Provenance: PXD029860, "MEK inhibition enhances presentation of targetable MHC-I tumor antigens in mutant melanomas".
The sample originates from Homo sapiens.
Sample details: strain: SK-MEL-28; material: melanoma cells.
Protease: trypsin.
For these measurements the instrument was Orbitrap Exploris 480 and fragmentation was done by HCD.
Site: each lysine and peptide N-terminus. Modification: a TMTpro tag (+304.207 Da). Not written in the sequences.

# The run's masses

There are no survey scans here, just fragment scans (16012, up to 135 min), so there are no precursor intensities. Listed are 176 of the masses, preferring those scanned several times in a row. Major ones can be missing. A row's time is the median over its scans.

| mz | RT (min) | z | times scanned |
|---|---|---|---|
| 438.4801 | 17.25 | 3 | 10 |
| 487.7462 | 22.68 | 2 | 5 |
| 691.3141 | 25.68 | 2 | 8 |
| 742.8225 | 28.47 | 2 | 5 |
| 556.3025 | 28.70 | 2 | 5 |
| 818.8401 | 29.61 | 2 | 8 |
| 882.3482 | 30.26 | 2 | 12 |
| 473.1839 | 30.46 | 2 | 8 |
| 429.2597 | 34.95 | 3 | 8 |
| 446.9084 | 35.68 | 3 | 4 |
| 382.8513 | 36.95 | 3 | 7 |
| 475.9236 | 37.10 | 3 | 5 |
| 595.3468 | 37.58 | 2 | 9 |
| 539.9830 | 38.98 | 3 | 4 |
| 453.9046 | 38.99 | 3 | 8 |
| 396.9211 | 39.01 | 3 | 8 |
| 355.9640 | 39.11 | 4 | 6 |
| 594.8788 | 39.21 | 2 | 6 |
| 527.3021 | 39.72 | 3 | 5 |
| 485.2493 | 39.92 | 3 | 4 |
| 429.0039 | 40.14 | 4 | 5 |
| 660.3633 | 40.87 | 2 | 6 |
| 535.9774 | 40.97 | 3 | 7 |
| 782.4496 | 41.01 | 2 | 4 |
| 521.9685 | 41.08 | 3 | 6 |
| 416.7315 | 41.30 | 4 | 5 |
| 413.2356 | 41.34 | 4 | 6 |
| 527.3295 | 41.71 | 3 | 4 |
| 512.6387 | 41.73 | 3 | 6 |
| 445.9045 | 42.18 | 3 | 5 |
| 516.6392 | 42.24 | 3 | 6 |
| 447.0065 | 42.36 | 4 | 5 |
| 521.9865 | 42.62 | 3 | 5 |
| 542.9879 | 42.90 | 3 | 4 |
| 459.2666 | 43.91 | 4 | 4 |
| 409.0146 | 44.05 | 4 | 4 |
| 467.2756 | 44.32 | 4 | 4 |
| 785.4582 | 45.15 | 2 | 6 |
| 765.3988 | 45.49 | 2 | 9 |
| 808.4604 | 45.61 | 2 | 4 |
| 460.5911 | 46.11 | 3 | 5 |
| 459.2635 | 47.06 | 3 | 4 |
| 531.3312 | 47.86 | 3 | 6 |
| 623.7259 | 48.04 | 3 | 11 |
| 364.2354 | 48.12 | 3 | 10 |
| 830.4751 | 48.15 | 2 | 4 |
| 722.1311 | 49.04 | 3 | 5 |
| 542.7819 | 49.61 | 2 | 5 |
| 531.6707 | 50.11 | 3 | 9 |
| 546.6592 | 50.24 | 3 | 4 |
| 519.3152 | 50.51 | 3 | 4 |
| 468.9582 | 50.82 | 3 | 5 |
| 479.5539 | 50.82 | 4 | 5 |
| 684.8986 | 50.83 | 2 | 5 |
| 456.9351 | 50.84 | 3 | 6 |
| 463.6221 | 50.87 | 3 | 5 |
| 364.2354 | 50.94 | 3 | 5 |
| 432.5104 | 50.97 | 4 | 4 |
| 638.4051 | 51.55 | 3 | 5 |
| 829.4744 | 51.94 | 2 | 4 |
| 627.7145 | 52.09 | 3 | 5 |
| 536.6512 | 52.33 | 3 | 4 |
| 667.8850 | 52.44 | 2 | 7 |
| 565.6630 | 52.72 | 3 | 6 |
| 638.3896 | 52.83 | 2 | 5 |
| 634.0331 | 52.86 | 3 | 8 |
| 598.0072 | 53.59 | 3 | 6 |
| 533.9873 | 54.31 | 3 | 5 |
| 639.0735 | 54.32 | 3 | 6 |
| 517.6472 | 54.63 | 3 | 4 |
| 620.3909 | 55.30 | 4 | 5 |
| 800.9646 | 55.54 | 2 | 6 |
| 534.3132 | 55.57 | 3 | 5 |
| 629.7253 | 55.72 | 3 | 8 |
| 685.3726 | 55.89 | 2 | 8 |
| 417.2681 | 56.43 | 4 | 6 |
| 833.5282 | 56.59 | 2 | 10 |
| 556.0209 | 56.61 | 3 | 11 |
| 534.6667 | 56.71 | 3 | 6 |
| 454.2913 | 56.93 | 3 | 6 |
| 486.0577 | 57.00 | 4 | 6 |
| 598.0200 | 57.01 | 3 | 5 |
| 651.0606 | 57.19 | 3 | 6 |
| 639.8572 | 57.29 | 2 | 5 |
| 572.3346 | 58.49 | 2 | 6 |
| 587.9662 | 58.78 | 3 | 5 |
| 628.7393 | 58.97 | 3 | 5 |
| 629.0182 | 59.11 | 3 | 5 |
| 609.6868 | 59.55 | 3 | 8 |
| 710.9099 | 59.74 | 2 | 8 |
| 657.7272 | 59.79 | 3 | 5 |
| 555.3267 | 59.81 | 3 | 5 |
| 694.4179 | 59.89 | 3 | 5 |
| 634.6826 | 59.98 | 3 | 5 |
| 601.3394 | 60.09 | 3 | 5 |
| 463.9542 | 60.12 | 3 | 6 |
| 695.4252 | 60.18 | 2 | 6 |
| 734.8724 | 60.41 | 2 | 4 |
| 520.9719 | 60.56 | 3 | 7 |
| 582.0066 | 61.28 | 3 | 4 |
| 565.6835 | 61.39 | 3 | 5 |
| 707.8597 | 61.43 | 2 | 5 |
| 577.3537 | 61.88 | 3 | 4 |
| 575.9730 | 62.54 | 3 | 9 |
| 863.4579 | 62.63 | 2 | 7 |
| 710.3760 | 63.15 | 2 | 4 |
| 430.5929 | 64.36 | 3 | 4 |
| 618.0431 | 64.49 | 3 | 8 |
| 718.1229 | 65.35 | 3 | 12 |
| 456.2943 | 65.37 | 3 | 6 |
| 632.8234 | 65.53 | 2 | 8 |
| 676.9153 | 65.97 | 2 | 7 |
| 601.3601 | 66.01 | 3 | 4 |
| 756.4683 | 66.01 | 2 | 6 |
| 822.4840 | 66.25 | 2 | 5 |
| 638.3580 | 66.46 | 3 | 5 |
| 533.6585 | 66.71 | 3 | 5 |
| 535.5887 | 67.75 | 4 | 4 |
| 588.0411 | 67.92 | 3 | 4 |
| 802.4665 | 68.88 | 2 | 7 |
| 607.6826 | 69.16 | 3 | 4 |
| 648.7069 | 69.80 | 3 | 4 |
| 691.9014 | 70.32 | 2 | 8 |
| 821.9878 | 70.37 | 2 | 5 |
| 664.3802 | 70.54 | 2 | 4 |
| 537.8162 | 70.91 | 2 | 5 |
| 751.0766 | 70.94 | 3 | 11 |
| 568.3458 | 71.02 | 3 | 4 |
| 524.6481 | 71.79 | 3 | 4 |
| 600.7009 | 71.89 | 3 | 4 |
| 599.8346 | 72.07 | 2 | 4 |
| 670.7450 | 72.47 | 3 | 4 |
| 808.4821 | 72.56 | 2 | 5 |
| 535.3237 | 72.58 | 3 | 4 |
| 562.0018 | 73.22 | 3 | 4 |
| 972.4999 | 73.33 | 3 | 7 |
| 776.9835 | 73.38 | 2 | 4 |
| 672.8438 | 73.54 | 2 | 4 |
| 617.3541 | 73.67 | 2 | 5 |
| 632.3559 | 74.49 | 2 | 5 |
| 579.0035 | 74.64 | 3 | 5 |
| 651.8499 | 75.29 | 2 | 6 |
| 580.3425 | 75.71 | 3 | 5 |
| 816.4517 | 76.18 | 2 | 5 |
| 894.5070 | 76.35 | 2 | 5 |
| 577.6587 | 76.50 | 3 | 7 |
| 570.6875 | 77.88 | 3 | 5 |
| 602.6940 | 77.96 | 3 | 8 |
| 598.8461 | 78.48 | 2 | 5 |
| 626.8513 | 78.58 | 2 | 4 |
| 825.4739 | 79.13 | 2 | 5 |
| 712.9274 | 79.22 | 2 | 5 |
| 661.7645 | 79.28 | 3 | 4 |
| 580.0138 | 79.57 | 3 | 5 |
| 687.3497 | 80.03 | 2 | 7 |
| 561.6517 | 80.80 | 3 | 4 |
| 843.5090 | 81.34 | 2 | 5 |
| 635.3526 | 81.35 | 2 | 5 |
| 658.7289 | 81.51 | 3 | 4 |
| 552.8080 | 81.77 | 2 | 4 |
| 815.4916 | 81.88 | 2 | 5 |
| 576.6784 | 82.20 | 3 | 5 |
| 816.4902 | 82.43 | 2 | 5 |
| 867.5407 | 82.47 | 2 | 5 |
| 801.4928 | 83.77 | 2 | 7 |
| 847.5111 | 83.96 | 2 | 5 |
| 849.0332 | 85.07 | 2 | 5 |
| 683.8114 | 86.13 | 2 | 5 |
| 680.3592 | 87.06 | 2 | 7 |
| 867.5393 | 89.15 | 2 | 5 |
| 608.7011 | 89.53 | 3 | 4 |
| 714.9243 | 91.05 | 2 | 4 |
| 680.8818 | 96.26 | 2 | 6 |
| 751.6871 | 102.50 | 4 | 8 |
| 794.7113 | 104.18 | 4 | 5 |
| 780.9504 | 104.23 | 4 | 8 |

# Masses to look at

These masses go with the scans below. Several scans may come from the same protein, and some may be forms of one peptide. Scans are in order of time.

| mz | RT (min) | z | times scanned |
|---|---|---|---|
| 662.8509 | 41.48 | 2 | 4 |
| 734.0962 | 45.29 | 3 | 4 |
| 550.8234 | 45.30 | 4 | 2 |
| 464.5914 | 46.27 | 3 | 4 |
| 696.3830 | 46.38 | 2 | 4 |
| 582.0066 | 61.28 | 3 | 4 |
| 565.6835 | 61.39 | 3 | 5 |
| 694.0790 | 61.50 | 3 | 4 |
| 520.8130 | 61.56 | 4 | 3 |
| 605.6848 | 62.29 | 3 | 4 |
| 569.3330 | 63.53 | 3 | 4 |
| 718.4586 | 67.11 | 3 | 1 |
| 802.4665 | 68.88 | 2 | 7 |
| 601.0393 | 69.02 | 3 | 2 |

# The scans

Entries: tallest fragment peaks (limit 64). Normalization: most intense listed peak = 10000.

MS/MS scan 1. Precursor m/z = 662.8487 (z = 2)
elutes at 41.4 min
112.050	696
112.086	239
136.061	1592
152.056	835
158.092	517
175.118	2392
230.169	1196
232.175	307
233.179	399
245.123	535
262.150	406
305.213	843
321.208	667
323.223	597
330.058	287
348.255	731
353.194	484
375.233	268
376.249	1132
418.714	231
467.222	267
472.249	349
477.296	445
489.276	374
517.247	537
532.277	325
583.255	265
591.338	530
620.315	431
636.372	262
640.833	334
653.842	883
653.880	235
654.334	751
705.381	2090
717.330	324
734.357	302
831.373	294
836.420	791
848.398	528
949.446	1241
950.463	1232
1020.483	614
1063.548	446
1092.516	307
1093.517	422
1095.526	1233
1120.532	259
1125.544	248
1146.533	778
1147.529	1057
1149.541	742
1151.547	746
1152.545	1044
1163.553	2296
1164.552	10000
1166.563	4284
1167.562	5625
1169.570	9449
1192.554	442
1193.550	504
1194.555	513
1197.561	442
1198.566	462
Top candidate: ATNNMNLSR
Confidence: 0.99
From: E3 ubiquitin-protein ligase HECTD1 (HECTD1, Q9ULT8)
Fragment matches: 112.086 (Imm-R-NH3); 158.092 (y1-NH3); 175.118 (y1); 245.123 (y2-NH3); 262.150 (y2); 305.213 (cleaved tag); 348.255 (a1); 375.233 (y3); 376.249 (b1); 472.249 (y4-NH3); 477.296 (b2); 489.276 (y4); 591.338 (b3); 620.315 (y5); 653.842 (precursor-H2O^2); 654.334 (precursor-NH3^2); 705.381 (b4); 717.330 (y6-NH3); 734.357 (y6); 831.373 (y7-NH3); 836.420 (b5); 848.398 (y7); 949.446 (y8); 950.463 (b6); 1063.548 (b7)

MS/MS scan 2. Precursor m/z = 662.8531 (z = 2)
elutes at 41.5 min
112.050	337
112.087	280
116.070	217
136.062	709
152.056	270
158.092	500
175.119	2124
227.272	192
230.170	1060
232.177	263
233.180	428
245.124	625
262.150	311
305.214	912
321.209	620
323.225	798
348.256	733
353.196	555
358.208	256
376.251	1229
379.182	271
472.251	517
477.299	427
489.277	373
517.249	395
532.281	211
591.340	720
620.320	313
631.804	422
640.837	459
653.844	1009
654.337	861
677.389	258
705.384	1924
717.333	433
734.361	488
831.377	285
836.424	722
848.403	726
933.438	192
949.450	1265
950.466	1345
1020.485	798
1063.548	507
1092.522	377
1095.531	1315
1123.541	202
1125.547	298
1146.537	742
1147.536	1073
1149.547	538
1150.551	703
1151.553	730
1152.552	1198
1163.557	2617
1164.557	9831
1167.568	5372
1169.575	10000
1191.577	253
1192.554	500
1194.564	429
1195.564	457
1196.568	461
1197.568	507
Same precursor as scan 1 and at about the same time. The peaks in common include scan 1's b7, y1, y2, y4, y5, y6, y7 and y8.
Top candidate: ATNNMNLSR
Confidence: 0.99
From: E3 ubiquitin-protein ligase HECTD1 (HECTD1, Q9ULT8)
Fragment matches: 112.087 (Imm-R-NH3); 158.092 (y1-NH3); 175.119 (y1); 245.124 (y2-NH3); 262.150 (y2); 305.214 (cleaved tag); 348.256 (a1); 358.208 (y3-NH3); 376.251 (b1); 472.251 (y4-NH3); 477.299 (b2); 489.277 (y4); 591.340 (b3); 620.320 (y5); 653.844 (precursor-H2O^2); 654.337 (precursor-NH3^2); 677.389 (a4); 705.384 (b4); 717.333 (y6-NH3); 734.361 (y6); 831.377 (y7-NH3); 836.424 (b5); 848.403 (y7); 933.438 (b6-NH3); 949.450 (y8); 950.466 (b6); 1063.548 (b7)

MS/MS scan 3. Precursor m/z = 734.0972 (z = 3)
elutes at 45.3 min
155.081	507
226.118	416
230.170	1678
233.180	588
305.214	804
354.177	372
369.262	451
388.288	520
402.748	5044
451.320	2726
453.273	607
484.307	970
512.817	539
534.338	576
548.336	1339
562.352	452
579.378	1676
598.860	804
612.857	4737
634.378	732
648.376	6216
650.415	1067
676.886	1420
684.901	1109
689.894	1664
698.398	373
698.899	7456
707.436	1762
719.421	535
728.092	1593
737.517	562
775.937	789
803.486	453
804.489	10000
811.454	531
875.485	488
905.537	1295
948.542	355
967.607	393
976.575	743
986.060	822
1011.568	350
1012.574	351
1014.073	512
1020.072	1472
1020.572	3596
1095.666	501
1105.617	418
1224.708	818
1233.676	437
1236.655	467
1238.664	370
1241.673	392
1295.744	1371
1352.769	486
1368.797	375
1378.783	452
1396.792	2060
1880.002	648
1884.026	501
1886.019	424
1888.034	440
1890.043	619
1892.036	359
Top candidate: KTEGAEATPGAQK
Confidence: 0.99
From: Gamma-interferon-inducible protein 16 (IFI16, Q16666)
Fragment matches: 155.081 (internal-PG); 226.118 (internal-PGA); 305.214 (cleaved tag); 354.177 (internal-PGAQ); 369.262 (b1^2); 402.748 (y5^2); 451.320 (y1); 453.273 (y6^2); 484.307 (b3^2); 512.817 (b4^2); 548.336 (b5^2); 562.352 (y2-NH3); 579.378 (y2); 612.857 (b6^2); 648.376 (b7^2); 650.415 (y3); 689.894 (b8-H2O^2); 698.899 (b8^2); 707.436 (y4); 728.092 (precursor-H2O^3); 737.517 (b1); 775.937 (b10^2); 804.489 (y5); 811.454 (b11^2); 875.485 (b12^2); 905.537 (y6); 967.607 (b3); 976.575 (y7); 1095.666 (b5); 1105.617 (y8); 1224.708 (b6); 1233.676 (y10); 1295.744 (b7); 1368.797 (a8); 1378.783 (b8-H2O); 1396.792 (b8)

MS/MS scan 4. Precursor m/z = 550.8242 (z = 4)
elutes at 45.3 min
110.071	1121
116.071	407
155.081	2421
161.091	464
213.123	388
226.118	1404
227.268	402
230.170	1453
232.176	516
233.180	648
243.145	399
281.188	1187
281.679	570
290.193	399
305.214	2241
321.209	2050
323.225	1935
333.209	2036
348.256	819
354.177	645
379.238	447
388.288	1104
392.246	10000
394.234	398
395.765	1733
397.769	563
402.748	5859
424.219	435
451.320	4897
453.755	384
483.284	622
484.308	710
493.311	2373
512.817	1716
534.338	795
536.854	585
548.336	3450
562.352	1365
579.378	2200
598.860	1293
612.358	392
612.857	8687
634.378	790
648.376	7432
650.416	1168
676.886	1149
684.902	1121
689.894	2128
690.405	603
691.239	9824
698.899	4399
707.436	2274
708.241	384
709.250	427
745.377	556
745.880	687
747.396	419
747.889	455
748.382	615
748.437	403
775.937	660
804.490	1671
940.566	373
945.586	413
The same neutral mass as scan 3, at another charge and at about the same time. Recurring here: that scan's b8^2, b10^2, y1, y2, y3, y4, y5 and y5^2.
Top candidate: KTEGAEATPGAQK
Confidence: 0.99
From: Gamma-interferon-inducible protein 16 (IFI16, Q16666)
Fragment matches: 155.081 (internal-PG); 226.118 (internal-PGA); 281.679 (y2-NH3^2); 290.193 (y2^2); 305.214 (cleaved tag); 354.177 (internal-PGAQ); 394.234 (y5-NH3^2); 402.748 (y5^2); 451.320 (y1); 484.308 (b3^2); 512.817 (b4^2); 548.336 (b5^2); 562.352 (y2-NH3); 579.378 (y2); 612.857 (b6^2); 648.376 (b7^2); 650.416 (y3); 689.894 (b8-H2O^2); 690.405 (y4-NH3); 698.899 (b8^2); 707.436 (y4); 775.937 (b10^2); 804.490 (y5)

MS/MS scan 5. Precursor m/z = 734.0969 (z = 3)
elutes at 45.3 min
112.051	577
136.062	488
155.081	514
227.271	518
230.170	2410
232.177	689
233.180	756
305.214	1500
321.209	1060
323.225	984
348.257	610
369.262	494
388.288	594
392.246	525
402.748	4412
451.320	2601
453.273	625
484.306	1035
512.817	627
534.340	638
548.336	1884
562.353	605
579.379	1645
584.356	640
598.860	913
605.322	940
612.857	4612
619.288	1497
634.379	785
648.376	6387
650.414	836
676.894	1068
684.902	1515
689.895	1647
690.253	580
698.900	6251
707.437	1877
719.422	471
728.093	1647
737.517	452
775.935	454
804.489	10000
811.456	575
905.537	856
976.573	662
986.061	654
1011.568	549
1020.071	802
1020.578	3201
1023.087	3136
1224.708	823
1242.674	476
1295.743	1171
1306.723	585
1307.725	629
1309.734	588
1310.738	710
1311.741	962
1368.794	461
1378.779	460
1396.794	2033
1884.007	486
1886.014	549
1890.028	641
The same precursor as scan 3 and at about the same time. Recurring here: that scan's y2, y3, y4, y5, y5^2, y6, y6^2 and y7.
Top candidate: KTEGAEATPGAQK
Confidence: 0.99
From: Gamma-interferon-inducible protein 16 (IFI16, Q16666)
Fragment matches: 155.081 (internal-PG); 305.214 (cleaved tag); 369.262 (b1^2); 402.748 (y5^2); 451.320 (y1); 453.273 (y6^2); 484.306 (b3^2); 512.817 (b4^2); 548.336 (b5^2); 562.353 (y2-NH3); 579.379 (y2); 612.857 (b6^2); 648.376 (b7^2); 650.414 (y3); 689.895 (b8-H2O^2); 698.900 (b8^2); 707.437 (y4); 728.093 (precursor-H2O^3); 737.517 (b1); 775.935 (b10^2); 804.489 (y5); 811.456 (b11^2); 905.537 (y6); 976.573 (y7); 1224.708 (b6); 1295.743 (b7); 1368.794 (a8); 1378.779 (b8-H2O); 1396.794 (b8)

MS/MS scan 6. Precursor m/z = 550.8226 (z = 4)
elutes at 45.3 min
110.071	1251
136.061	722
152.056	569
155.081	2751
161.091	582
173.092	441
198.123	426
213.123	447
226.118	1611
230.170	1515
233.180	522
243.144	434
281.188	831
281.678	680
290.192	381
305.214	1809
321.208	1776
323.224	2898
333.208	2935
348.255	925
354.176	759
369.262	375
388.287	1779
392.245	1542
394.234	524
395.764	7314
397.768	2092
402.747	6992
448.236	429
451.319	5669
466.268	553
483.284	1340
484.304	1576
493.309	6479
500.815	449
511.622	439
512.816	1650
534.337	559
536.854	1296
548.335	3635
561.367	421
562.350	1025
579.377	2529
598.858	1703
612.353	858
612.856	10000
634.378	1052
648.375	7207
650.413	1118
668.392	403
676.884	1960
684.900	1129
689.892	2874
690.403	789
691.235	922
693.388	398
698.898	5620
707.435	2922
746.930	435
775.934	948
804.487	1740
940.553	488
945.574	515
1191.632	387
Same precursor as scan 4 and at about the same time. Shared peaks include scan 4's b10^2, y1, y2, y2^2, y3, y4, y5 and y5^2.
Top candidate: KTEGAEATPGAQK
Confidence: 0.99
From: Gamma-interferon-inducible protein 16 (IFI16, Q16666)
Fragment matches: 155.081 (internal-PG); 173.092 (internal-AT); 226.118 (internal-PGA); 281.678 (y2-NH3^2); 290.192 (y2^2); 305.214 (cleaved tag); 354.176 (internal-PGAQ); 369.262 (b1^2); 394.234 (y5-NH3^2); 402.747 (y5^2); 451.319 (y1); 484.304 (b3^2); 512.816 (b4^2); 548.335 (b5^2); 561.367 (y2-H2O); 562.350 (y2-NH3); 579.377 (y2); 612.856 (b6^2); 648.375 (b7^2); 650.413 (y3); 689.892 (b8-H2O^2); 690.403 (y4-NH3); 698.898 (b8^2); 707.435 (y4); 775.934 (b10^2); 804.487 (y5)

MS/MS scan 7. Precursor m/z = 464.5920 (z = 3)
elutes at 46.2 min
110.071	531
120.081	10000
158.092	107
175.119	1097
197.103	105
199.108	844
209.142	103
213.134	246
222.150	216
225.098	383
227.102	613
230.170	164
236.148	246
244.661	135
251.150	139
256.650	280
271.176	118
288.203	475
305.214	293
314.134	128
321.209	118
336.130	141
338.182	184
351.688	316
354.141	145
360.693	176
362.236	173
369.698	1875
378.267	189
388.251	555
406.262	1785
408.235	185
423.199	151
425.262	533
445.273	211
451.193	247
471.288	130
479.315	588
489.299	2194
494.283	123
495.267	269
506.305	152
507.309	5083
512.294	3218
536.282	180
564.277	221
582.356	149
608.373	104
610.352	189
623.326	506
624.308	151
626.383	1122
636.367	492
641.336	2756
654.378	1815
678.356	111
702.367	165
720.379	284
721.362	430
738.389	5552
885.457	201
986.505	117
Top candidate: TTFPESHLR
Confidence: 0.99
From: Gamma-interferon-inducible protein 16 (IFI16, Q16666)
Fragment matches: 110.071 (Imm-H); 120.081 (Imm-F); 158.092 (y1-NH3); 175.119 (y1); 197.103 (internal-SH-CO); 199.108 (internal-PE-CO); 213.134 (y3^2); 225.098 (internal-SH); 227.102 (internal-PE); 251.150 (internal-HL); 256.650 (y4^2); 271.176 (y2-NH3); 288.203 (y2); 305.214 (cleaved tag); 314.134 (internal-PES); 336.130 (internal-ESH-H2O); 338.182 (internal-SHL); 354.141 (internal-ESH); 360.693 (y6-H2O^2); 369.698 (y6^2); 378.267 (a1); 406.262 (b1); 408.235 (y3-NH3); 425.262 (y3); 451.193 (internal-PESH); 479.315 (a2); 489.299 (b2-H2O); 494.283 (y4-H2O); 495.267 (y4-NH3); 507.309 (b2); 512.294 (y4); 564.277 (internal-PESHL); 623.326 (y5-H2O); 624.308 (y5-NH3); 626.383 (a3); 636.367 (b3-H2O); 641.336 (y5); 654.378 (b3); 720.379 (y6-H2O); 721.362 (y6-NH3); 738.389 (y6); 885.457 (y7); 986.505 (y8)

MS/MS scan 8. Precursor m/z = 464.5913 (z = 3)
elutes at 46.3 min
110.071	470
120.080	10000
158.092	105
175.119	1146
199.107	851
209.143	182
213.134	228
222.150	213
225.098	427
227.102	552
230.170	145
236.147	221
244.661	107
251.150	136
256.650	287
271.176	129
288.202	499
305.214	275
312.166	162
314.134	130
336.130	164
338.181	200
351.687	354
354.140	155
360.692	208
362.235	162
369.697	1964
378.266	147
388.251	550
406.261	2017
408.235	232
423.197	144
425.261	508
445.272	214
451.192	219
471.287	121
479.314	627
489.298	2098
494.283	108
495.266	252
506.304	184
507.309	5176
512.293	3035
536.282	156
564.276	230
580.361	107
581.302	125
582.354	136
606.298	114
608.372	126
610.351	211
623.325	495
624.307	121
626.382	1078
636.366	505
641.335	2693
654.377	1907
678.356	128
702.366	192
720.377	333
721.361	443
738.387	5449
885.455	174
The same precursor as scan 7 and at about the same time. The peaks in common include scan 7's y3, y3^2, y4, y4^2, y5, y6, y6^2 and y7.
Top candidate: TTFPESHLR
Confidence: 0.99
From: Gamma-interferon-inducible protein 16 (IFI16, Q16666)
Fragment matches: 110.071 (Imm-H); 120.080 (Imm-F); 158.092 (y1-NH3); 175.119 (y1); 199.107 (internal-PE-CO); 213.134 (y3^2); 225.098 (internal-SH); 227.102 (internal-PE); 251.150 (internal-HL); 256.650 (y4^2); 271.176 (y2-NH3); 288.202 (y2); 305.214 (cleaved tag); 312.166 (y5-H2O^2); 314.134 (internal-PES); 336.130 (internal-ESH-H2O); 338.181 (internal-SHL); 354.140 (internal-ESH); 360.692 (y6-H2O^2); 369.697 (y6^2); 378.266 (a1); 406.261 (b1); 408.235 (y3-NH3); 425.261 (y3); 451.192 (internal-PESH); 479.314 (a2); 489.298 (b2-H2O); 494.283 (y4-H2O); 495.266 (y4-NH3); 507.309 (b2); 512.293 (y4); 564.276 (internal-PESHL); 623.325 (y5-H2O); 624.307 (y5-NH3); 626.382 (a3); 636.366 (b3-H2O); 641.335 (y5); 654.377 (b3); 720.377 (y6-H2O); 721.361 (y6-NH3); 738.387 (y6); 885.455 (y7)

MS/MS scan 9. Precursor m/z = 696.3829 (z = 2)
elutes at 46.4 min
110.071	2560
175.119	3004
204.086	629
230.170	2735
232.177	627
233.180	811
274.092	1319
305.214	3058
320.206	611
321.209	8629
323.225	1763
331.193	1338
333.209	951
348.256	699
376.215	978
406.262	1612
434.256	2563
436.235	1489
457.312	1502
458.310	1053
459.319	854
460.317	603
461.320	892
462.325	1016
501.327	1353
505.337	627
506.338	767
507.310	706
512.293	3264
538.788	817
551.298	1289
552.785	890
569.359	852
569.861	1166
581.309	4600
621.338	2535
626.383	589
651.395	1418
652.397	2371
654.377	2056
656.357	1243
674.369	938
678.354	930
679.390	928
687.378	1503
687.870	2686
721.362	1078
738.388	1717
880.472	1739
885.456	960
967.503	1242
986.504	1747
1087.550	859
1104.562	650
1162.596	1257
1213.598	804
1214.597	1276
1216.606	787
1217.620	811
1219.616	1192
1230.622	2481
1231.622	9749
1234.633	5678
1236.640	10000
The same neutral mass as scan 8, at another charge and at about the same time. The peaks in common include that scan's b1, b2, b3, y1, y4, y6 and y7.
Top candidate: TTFPESHLR
Confidence: 0.99
From: Gamma-interferon-inducible protein 16 (IFI16, Q16666)
Fragment matches: 110.071 (Imm-H); 175.119 (y1); 305.214 (cleaved tag); 406.262 (b1); 507.310 (b2); 512.293 (y4); 552.785 (b7^2); 626.383 (a3); 654.377 (b3); 687.378 (precursor-H2O^2); 687.870 (precursor-NH3^2); 721.362 (y6-NH3); 738.388 (y6); 880.472 (b5); 885.456 (y7); 967.503 (b6); 986.504 (y8); 1104.562 (b7)

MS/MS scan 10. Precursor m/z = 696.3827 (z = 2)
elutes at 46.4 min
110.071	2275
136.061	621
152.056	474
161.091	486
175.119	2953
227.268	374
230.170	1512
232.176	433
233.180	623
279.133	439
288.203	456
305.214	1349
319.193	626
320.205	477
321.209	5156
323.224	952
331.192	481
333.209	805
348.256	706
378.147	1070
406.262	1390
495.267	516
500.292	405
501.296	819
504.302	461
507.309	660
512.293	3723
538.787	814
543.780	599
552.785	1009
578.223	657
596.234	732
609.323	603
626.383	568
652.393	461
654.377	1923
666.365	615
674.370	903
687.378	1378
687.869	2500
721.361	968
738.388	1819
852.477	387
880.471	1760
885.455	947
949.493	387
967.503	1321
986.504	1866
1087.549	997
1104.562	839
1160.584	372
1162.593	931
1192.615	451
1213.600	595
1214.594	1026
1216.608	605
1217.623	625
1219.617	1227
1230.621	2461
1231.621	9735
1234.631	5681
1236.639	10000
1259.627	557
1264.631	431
Same precursor as scan 9 and at about the same time. The peaks in common include that scan's b6, b7, b7^2, y1, y4, y6, y7 and y8.
Top candidate: TTFPESHLR
Confidence: 0.99
From: Gamma-interferon-inducible protein 16 (IFI16, Q16666)
Fragment matches: 110.071 (Imm-H); 175.119 (y1); 288.203 (y2); 305.214 (cleaved tag); 406.262 (b1); 495.267 (y4-NH3); 507.309 (b2); 512.293 (y4); 543.780 (b7-H2O^2); 552.785 (b7^2); 609.323 (b8^2); 626.383 (a3); 654.377 (b3); 687.378 (precursor-H2O^2); 687.869 (precursor-NH3^2); 721.361 (y6-NH3); 738.388 (y6); 852.477 (a5); 880.471 (b5); 885.455 (y7); 949.493 (b6-H2O); 967.503 (b6); 986.504 (y8); 1104.562 (b7)

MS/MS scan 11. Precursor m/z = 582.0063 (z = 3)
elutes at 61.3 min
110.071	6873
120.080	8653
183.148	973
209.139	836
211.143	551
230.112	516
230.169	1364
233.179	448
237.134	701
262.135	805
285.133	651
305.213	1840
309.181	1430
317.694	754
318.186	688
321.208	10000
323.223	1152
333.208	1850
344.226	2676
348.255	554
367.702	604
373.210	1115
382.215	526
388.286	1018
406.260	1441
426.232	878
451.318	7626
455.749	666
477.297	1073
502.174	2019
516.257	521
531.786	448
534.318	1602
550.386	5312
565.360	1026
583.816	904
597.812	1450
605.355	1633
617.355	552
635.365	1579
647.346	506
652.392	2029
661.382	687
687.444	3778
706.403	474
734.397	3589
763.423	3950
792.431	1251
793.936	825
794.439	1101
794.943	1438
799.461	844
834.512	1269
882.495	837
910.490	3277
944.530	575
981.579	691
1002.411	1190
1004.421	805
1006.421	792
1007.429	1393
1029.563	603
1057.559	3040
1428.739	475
Top candidate: TQTQFFHVK
Confidence: 0.99
From: Gamma-interferon-inducible protein 16 (IFI16, Q16666) (or a close relative)
Fragment matches: 110.071 (Imm-H); 120.080 (Imm-F); 209.139 (internal-HV-CO); 230.112 (internal-QT); 237.134 (internal-HV); 285.133 (internal-FH); 305.213 (cleaved tag); 344.226 (y3^2); 406.260 (b1); 451.318 (y1); 534.318 (b2); 550.386 (y2); 597.812 (b7^2); 617.355 (b3-H2O); 635.365 (b3); 647.346 (b8^2); 687.444 (y3); 763.423 (b4); 834.512 (y4); 882.495 (a5); 910.490 (b5); 981.579 (y5); 1029.563 (a6); 1057.559 (b6)

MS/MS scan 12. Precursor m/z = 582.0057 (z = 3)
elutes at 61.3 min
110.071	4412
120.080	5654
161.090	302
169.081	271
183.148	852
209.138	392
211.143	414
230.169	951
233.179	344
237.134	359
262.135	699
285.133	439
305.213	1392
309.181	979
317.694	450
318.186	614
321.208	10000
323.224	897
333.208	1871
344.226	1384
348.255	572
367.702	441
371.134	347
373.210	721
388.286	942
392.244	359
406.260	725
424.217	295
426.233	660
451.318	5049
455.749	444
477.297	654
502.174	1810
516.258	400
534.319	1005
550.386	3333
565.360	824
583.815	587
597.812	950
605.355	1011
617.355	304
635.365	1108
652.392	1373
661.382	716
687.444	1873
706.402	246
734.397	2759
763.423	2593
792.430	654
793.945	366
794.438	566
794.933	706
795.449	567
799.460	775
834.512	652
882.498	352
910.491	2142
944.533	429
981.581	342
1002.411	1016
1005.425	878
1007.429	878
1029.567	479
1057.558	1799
The same precursor as scan 11 and at about the same time. Shared peaks include scan 11's b6, b7^2, y1, y2, y3, y3^2, y4 and y5.
Top candidate: TQTQFFHVK
Confidence: 0.99
From: Gamma-interferon-inducible protein 16 (IFI16, Q16666) (or a close relative)
Fragment matches: 110.071 (Imm-H); 120.080 (Imm-F); 209.138 (internal-HV-CO); 237.134 (internal-HV); 285.133 (internal-FH); 305.213 (cleaved tag); 344.226 (y3^2); 406.260 (b1); 451.318 (y1); 534.319 (b2); 550.386 (y2); 597.812 (b7^2); 617.355 (b3-H2O); 635.365 (b3); 687.444 (y3); 763.423 (b4); 834.512 (y4); 882.498 (a5); 910.491 (b5); 981.581 (y5); 1029.567 (a6); 1057.558 (b6)

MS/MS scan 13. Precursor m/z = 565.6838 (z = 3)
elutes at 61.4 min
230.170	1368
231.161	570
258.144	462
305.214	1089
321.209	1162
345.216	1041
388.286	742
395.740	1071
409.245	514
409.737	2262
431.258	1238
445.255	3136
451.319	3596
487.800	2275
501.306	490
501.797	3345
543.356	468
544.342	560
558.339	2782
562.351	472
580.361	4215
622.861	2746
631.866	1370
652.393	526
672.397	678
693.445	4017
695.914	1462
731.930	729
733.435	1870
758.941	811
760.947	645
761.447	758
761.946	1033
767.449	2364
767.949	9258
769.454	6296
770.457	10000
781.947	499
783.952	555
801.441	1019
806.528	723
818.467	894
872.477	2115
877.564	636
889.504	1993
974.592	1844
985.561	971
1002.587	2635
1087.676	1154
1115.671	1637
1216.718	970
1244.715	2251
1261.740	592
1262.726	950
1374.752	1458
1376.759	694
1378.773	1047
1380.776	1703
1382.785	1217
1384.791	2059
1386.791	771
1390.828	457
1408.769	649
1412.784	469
Top candidate: RVEEAILEK
Confidence: 0.99
From: Coiled-coil domain-containing protein 127 (CCDC127, Q96BQ5)
Fragment matches: 231.161 (b1^2); 305.214 (cleaved tag); 345.216 (b3^2); 409.737 (b4^2); 445.255 (b5^2); 451.319 (y1); 501.797 (b6^2); 543.356 (b2-NH3); 558.339 (b7^2); 562.351 (y2-H2O); 580.361 (y2); 622.861 (b8^2); 672.397 (b3-NH3); 693.445 (y3); 801.441 (b4-NH3); 806.528 (y4); 818.467 (b4); 872.477 (b5-NH3); 877.564 (y5); 889.504 (b5); 974.592 (a6); 985.561 (b6-NH3); 1002.587 (b6); 1087.676 (a7); 1115.671 (b7); 1216.718 (y8-H2O); 1244.715 (b8)

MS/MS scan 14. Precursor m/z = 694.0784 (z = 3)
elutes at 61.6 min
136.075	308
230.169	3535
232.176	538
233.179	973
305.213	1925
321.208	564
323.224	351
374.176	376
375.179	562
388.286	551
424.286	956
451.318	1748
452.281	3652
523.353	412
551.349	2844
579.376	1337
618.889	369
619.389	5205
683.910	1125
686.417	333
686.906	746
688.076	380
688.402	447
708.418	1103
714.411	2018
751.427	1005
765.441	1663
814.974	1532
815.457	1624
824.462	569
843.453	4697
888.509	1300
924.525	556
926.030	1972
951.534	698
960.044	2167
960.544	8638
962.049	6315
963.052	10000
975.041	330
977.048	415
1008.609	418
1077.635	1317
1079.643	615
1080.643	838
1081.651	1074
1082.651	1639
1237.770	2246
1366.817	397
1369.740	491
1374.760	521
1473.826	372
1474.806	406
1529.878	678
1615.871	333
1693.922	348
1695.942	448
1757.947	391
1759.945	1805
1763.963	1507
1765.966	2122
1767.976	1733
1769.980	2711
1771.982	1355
Top candidate: FVYEPKEQK
Confidence: 0.99
From: Gamma-interferon-inducible protein 16 (IFI16, Q16666)
Fragment matches: 136.075 (Imm-Y); 305.213 (cleaved tag); 424.286 (a1); 451.318 (y1); 452.281 (b1); 523.353 (a2); 551.349 (b2); 579.376 (y2); 619.389 (y5^2); 683.910 (y6^2); 686.417 (a3); 686.906 (b6^2); 688.076 (precursor-H2O^3); 688.402 (precursor-NH3^3); 708.418 (y3); 714.411 (b3); 751.427 (b7^2); 765.441 (y7^2); 814.974 (y8^2); 815.457 (b8^2); 843.453 (b4); 1237.770 (y5); 1366.817 (y6); 1529.878 (y7)

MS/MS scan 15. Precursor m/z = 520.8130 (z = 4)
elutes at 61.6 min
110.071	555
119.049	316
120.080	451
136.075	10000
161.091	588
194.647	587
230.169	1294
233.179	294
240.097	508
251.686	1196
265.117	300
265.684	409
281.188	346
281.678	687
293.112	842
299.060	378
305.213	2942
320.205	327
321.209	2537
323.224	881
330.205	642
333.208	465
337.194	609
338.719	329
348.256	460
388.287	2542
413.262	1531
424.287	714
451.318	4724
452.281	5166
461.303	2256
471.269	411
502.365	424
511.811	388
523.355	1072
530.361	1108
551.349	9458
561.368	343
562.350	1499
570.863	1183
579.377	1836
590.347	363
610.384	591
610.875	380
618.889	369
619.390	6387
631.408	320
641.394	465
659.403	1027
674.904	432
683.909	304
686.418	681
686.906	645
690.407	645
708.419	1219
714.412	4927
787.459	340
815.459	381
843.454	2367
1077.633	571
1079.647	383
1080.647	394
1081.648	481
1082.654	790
Same neutral mass as scan 14, at another charge and at about the same time. Recurring here: that scan's b4, b6^2, b8^2, y1, y2, y3, y5^2 and y6^2.
Top candidate: FVYEPKEQK
Confidence: 0.99
From: Gamma-interferon-inducible protein 16 (IFI16, Q16666)
Fragment matches: 120.080 (Imm-F); 136.075 (Imm-Y); 265.117 (internal-YE-CO); 281.678 (y2-NH3^2); 293.112 (internal-YE); 305.213 (cleaved tag); 413.262 (y5^3); 424.287 (a1); 451.318 (y1); 452.281 (b1); 502.365 (internal-PK-CO); 523.355 (a2); 530.361 (internal-PK); 551.349 (b2); 561.368 (y2-H2O); 562.350 (y2-NH3); 570.863 (y4^2); 579.377 (y2); 610.384 (y5-H2O^2); 610.875 (y5-NH3^2); 619.390 (y5^2); 641.394 (internal-EPK-H2O); 659.403 (internal-EPK); 674.904 (y6-H2O^2); 683.909 (y6^2); 686.418 (a3); 686.906 (b6^2); 690.407 (y3-H2O); 708.419 (y3); 714.412 (b3); 787.459 (internal-PKEQ); 815.459 (b8^2); 843.454 (b4)

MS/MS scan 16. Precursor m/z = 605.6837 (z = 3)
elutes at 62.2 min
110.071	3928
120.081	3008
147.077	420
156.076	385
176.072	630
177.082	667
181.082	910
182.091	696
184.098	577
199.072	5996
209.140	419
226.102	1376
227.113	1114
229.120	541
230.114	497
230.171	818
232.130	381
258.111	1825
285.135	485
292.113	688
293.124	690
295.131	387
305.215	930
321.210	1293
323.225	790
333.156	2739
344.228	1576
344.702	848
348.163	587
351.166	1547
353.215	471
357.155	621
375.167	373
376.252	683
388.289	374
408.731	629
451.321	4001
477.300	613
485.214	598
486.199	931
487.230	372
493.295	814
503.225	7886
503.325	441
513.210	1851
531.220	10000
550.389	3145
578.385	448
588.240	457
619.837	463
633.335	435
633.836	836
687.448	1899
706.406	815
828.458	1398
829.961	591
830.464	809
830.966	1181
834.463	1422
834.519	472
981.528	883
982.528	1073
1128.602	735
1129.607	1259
Relative to scan 11, the neutral mass is about 71.03 Da heavier. Shared peaks include that scan's y1, y2, y3, y3^2 and y4. Moved by the same mass: scan 11's b1 to 477.300 (b2 here), b3 to 706.406 (b4 here), b4 to 834.463 (b5 here), b5 to 981.528 (b6 here), b6 to 1128.602 (b7 here).
Top candidate: ATQTQFFHVK
Confidence: 0.99
From: Gamma-interferon-inducible protein 16 (IFI16, Q16666) (or a close relative)
Fragment matches: 110.071 (Imm-H); 120.081 (Imm-F); 305.215 (cleaved tag); 344.228 (y3^2); 376.252 (b1); 451.321 (y1); 477.300 (b2); 550.389 (y2); 633.335 (b8^2); 687.448 (y3); 706.406 (b4); 834.463 (b5); 834.519 (y4); 981.528 (b6); 982.528 (b6 13C); 1128.602 (b7)

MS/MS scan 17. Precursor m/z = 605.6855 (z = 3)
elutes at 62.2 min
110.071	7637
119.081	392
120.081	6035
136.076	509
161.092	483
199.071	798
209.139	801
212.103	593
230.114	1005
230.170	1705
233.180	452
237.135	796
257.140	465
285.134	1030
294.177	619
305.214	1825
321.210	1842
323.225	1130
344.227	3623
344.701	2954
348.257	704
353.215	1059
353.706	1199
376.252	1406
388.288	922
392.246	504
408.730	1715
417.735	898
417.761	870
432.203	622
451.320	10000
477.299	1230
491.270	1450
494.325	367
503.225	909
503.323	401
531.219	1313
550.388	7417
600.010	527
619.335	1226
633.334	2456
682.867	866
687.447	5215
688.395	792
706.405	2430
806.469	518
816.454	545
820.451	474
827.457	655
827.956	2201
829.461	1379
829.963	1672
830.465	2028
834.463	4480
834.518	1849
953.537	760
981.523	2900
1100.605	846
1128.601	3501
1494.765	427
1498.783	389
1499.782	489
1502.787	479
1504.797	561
The same precursor as scan 16 and at about the same time. Shared peaks include scan 16's b6, b7, b8^2, y1, y2, y3, y3^2 and y4.
Top candidate: ATQTQFFHVK
Confidence: 0.99
From: Gamma-interferon-inducible protein 16 (IFI16, Q16666) (or a close relative)
Fragment matches: 110.071 (Imm-H); 120.081 (Imm-F); 209.139 (internal-HV-CO); 212.103 (internal-TQ-H2O); 230.114 (internal-TQ); 237.135 (internal-HV); 257.140 (internal-FH-CO); 285.134 (internal-FH); 305.214 (cleaved tag); 344.227 (y3^2); 348.257 (a1); 376.252 (b1); 417.761 (y4^2); 432.203 (internal-FFH); 451.320 (y1); 477.299 (b2); 550.388 (y2); 600.010 (precursor-NH3^3); 633.334 (b8^2); 682.867 (b9^2); 687.447 (y3); 688.395 (b4-H2O); 706.405 (b4); 806.469 (a5); 816.454 (b5-H2O); 834.463 (b5); 834.518 (y4); 953.537 (a6); 981.523 (b6); 1100.605 (a7); 1128.601 (b7)

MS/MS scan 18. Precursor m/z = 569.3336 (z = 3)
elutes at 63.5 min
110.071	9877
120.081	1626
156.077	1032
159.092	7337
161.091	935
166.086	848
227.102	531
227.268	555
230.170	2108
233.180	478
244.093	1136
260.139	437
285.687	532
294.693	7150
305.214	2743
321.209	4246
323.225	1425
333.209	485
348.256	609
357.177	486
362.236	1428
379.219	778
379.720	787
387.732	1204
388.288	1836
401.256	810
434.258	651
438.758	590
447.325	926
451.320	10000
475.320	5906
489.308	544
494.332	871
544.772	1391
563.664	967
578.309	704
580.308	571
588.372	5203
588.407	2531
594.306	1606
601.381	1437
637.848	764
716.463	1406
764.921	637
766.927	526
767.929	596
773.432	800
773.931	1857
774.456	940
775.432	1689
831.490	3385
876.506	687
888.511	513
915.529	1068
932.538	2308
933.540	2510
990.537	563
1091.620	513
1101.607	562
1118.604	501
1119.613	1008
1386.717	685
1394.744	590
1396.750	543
Top candidate: GIIQDTWHK
Confidence: 0.99
From: Ribosome-binding protein 1 (RRBP1, Q9P2E9)
Fragment matches: 110.071 (Imm-H); 159.092 (Imm-W); 244.093 (internal-QD); 294.693 (y2^2); 305.214 (cleaved tag); 357.177 (internal-IQD); 362.236 (b1); 379.219 (y3-NH3^2); 387.732 (y3^2); 447.325 (a2); 451.320 (y1); 475.320 (b2); 563.664 (precursor-NH3^3); 588.407 (b3); 716.463 (b4); 774.456 (y3); 831.490 (b5); 932.538 (b6); 933.540 (b6 13C); 990.537 (y5)

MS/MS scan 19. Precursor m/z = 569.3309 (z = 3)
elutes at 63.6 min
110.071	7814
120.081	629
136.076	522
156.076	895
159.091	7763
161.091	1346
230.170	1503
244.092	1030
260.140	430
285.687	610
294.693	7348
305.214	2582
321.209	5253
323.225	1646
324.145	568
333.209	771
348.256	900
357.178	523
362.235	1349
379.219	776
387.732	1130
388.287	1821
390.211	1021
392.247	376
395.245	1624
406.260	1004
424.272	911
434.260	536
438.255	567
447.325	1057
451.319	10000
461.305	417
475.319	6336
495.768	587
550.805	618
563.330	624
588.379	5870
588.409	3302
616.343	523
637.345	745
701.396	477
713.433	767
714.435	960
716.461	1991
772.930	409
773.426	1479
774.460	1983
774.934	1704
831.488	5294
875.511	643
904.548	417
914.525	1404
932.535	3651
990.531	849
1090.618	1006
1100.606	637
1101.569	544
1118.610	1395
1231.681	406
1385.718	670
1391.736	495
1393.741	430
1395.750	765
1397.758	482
Same precursor as scan 18 and at about the same time. Shared peaks include that scan's b4, b5, b6, y1, y2^2, y3, y3^2 and y5.
Top candidate: GIIQDTWHK
Confidence: 0.99
From: Ribosome-binding protein 1 (RRBP1, Q9P2E9)
Fragment matches: 110.071 (Imm-H); 159.091 (Imm-W); 244.092 (internal-QD); 294.693 (y2^2); 305.214 (cleaved tag); 324.145 (internal-WH); 357.178 (internal-IQD); 362.235 (b1); 379.219 (y3-NH3^2); 387.732 (y3^2); 438.255 (y4^2); 447.325 (a2); 451.319 (y1); 475.319 (b2); 495.768 (y5^2); 563.330 (precursor-H2O^3); 588.379 (y2); 588.409 (b3); 616.343 (y7^2); 716.461 (b4); 774.460 (y3); 831.488 (b5); 875.511 (y4); 914.525 (b6-H2O); 932.535 (b6); 990.531 (y5); 1090.618 (a7); 1100.606 (b7-H2O); 1118.610 (b7); 1231.681 (y7)

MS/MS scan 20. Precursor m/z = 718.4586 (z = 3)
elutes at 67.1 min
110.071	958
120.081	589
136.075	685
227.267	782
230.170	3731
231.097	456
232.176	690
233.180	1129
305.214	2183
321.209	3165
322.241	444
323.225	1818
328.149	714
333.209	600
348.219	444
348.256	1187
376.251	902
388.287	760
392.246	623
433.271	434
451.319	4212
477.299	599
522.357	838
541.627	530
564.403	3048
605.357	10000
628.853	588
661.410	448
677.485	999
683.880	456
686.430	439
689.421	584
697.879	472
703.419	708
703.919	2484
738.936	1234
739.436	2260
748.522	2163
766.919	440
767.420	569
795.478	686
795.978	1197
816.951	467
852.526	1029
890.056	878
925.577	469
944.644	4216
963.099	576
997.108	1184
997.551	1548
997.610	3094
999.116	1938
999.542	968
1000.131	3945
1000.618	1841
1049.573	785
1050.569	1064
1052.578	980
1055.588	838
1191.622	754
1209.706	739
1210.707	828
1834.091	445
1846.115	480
Top candidate: ATQKGDPVAILK
Confidence: 0.90
From: Ribosome-binding protein 1 (RRBP1, Q9P2E9)
Fragment matches: 305.214 (cleaved tag); 348.256 (a1); 376.251 (b1); 451.319 (y1); 477.299 (b2); 564.403 (y2); 605.357 (b3); 677.485 (y3); 703.419 (b8^2); 738.936 (b9^2); 748.522 (y4); 795.478 (b10^2); 795.978 (b10^2 13C); 944.644 (y6); 1209.706 (b6); 1210.707 (b6 13C)

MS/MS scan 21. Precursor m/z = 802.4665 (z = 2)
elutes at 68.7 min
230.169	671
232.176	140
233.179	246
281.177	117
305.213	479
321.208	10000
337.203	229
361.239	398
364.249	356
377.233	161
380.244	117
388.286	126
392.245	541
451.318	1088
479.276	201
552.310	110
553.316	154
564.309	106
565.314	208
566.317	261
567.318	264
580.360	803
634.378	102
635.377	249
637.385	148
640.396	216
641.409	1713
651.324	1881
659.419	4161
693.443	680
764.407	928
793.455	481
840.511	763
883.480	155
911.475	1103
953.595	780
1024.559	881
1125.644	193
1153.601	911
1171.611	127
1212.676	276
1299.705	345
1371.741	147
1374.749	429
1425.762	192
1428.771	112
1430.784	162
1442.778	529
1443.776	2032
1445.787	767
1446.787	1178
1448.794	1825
Top candidate: SRSEFLEK
Confidence: 0.90
From: E3 ubiquitin-protein ligase HECTD1 (HECTD1, Q9ULT8)
Fragment matches: 305.213 (cleaved tag); 364.249 (a1); 392.245 (b1); 451.318 (y1); 580.360 (y2); 635.377 (b3); 693.443 (y3); 793.455 (precursor-H2O^2); 840.511 (y4); 1212.676 (y7)

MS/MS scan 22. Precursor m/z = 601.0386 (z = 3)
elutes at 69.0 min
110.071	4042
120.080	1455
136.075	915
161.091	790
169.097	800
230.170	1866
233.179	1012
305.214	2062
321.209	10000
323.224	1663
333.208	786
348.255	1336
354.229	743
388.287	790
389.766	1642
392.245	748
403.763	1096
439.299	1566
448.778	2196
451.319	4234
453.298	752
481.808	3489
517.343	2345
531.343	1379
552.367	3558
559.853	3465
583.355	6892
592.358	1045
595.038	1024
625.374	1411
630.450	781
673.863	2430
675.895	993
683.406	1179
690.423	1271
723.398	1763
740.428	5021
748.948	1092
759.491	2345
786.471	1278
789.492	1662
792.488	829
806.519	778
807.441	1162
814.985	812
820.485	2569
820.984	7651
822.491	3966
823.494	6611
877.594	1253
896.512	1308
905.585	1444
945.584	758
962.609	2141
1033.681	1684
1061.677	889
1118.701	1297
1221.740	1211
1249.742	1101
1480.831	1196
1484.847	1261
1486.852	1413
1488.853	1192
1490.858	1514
Top candidate: RVFVVGVGMTK
Confidence: 0.99
From: Sterol carrier protein 2 (SCP2, P22307)
Fragment matches: 120.080 (Imm-F); 305.214 (cleaved tag); 354.229 (b3^2); 403.763 (b4^2); 451.319 (y1); 453.298 (b5^2); 481.808 (b6^2); 531.343 (b7^2); 552.367 (y2); 559.853 (b8^2); 595.038 (precursor-H2O^3); 625.374 (b9^2); 675.895 (b10^2); 683.406 (y3); 690.423 (b3-NH3); 723.398 (y4-NH3); 740.428 (y4); 789.492 (b4-NH3); 806.519 (b4); 877.594 (a5); 896.512 (y6); 905.585 (b5); 945.584 (b6-NH3); 962.609 (b6); 1033.681 (a7); 1061.677 (b7); 1118.701 (b8); 1221.740 (a9); 1249.742 (b9)

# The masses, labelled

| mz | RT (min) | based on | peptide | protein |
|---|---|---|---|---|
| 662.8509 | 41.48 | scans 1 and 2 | ATNNMNLSR | HECTD1 |
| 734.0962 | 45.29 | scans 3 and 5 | KTEGAEATPGAQK | IFI16 |
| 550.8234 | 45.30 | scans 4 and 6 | KTEGAEATPGAQK | IFI16 |
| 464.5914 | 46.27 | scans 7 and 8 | TTFPESHLR | IFI16 |
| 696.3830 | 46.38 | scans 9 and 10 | TTFPESHLR | IFI16 |
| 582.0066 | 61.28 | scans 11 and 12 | TQTQFFHVK | IFI16 (or a close relative) |
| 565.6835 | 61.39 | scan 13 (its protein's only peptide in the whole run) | RVEEAILEK | CCDC127 (rests on one peptide) |
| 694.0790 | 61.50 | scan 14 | FVYEPKEQK | IFI16 |
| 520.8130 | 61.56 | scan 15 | FVYEPKEQK | IFI16 |
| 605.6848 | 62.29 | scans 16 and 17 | ATQTQFFHVK | IFI16 (or a close relative) |
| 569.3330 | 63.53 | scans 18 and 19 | GIIQDTWHK | RRBP1 |
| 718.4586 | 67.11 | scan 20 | ATQKGDPVAILK | RRBP1 |
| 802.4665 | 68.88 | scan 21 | SRSEFLEK | HECTD1 |
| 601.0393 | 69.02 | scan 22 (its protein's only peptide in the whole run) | RVFVVGVGMTK | SCP2 (rests on one peptide) |

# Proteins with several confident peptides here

- Scans 1, 2 and 21: 2 peptides of E3 ubiquitin-protein ligase HECTD1 (HECTD1, Q9ULT8). These scans cover residues 720-727 and 1560-1568 of its 2610 residues.
- Scans 3, 4, 5, 6, 7, 8, 9, 10, 11, 12, 14, 15, 16 and 17: 5 peptides of Gamma-interferon-inducible protein 16 (IFI16, Q16666). These scans cover residues 116-128, 234-243, 419-427 and 589-597 of its 785 residues. 2 of the peptides could also come from a close relative.
- Scans 18, 19 and 20: 2 peptides of Ribosome-binding protein 1 (RRBP1, Q9P2E9). These scans cover residues 679-699 of its 1410 residues.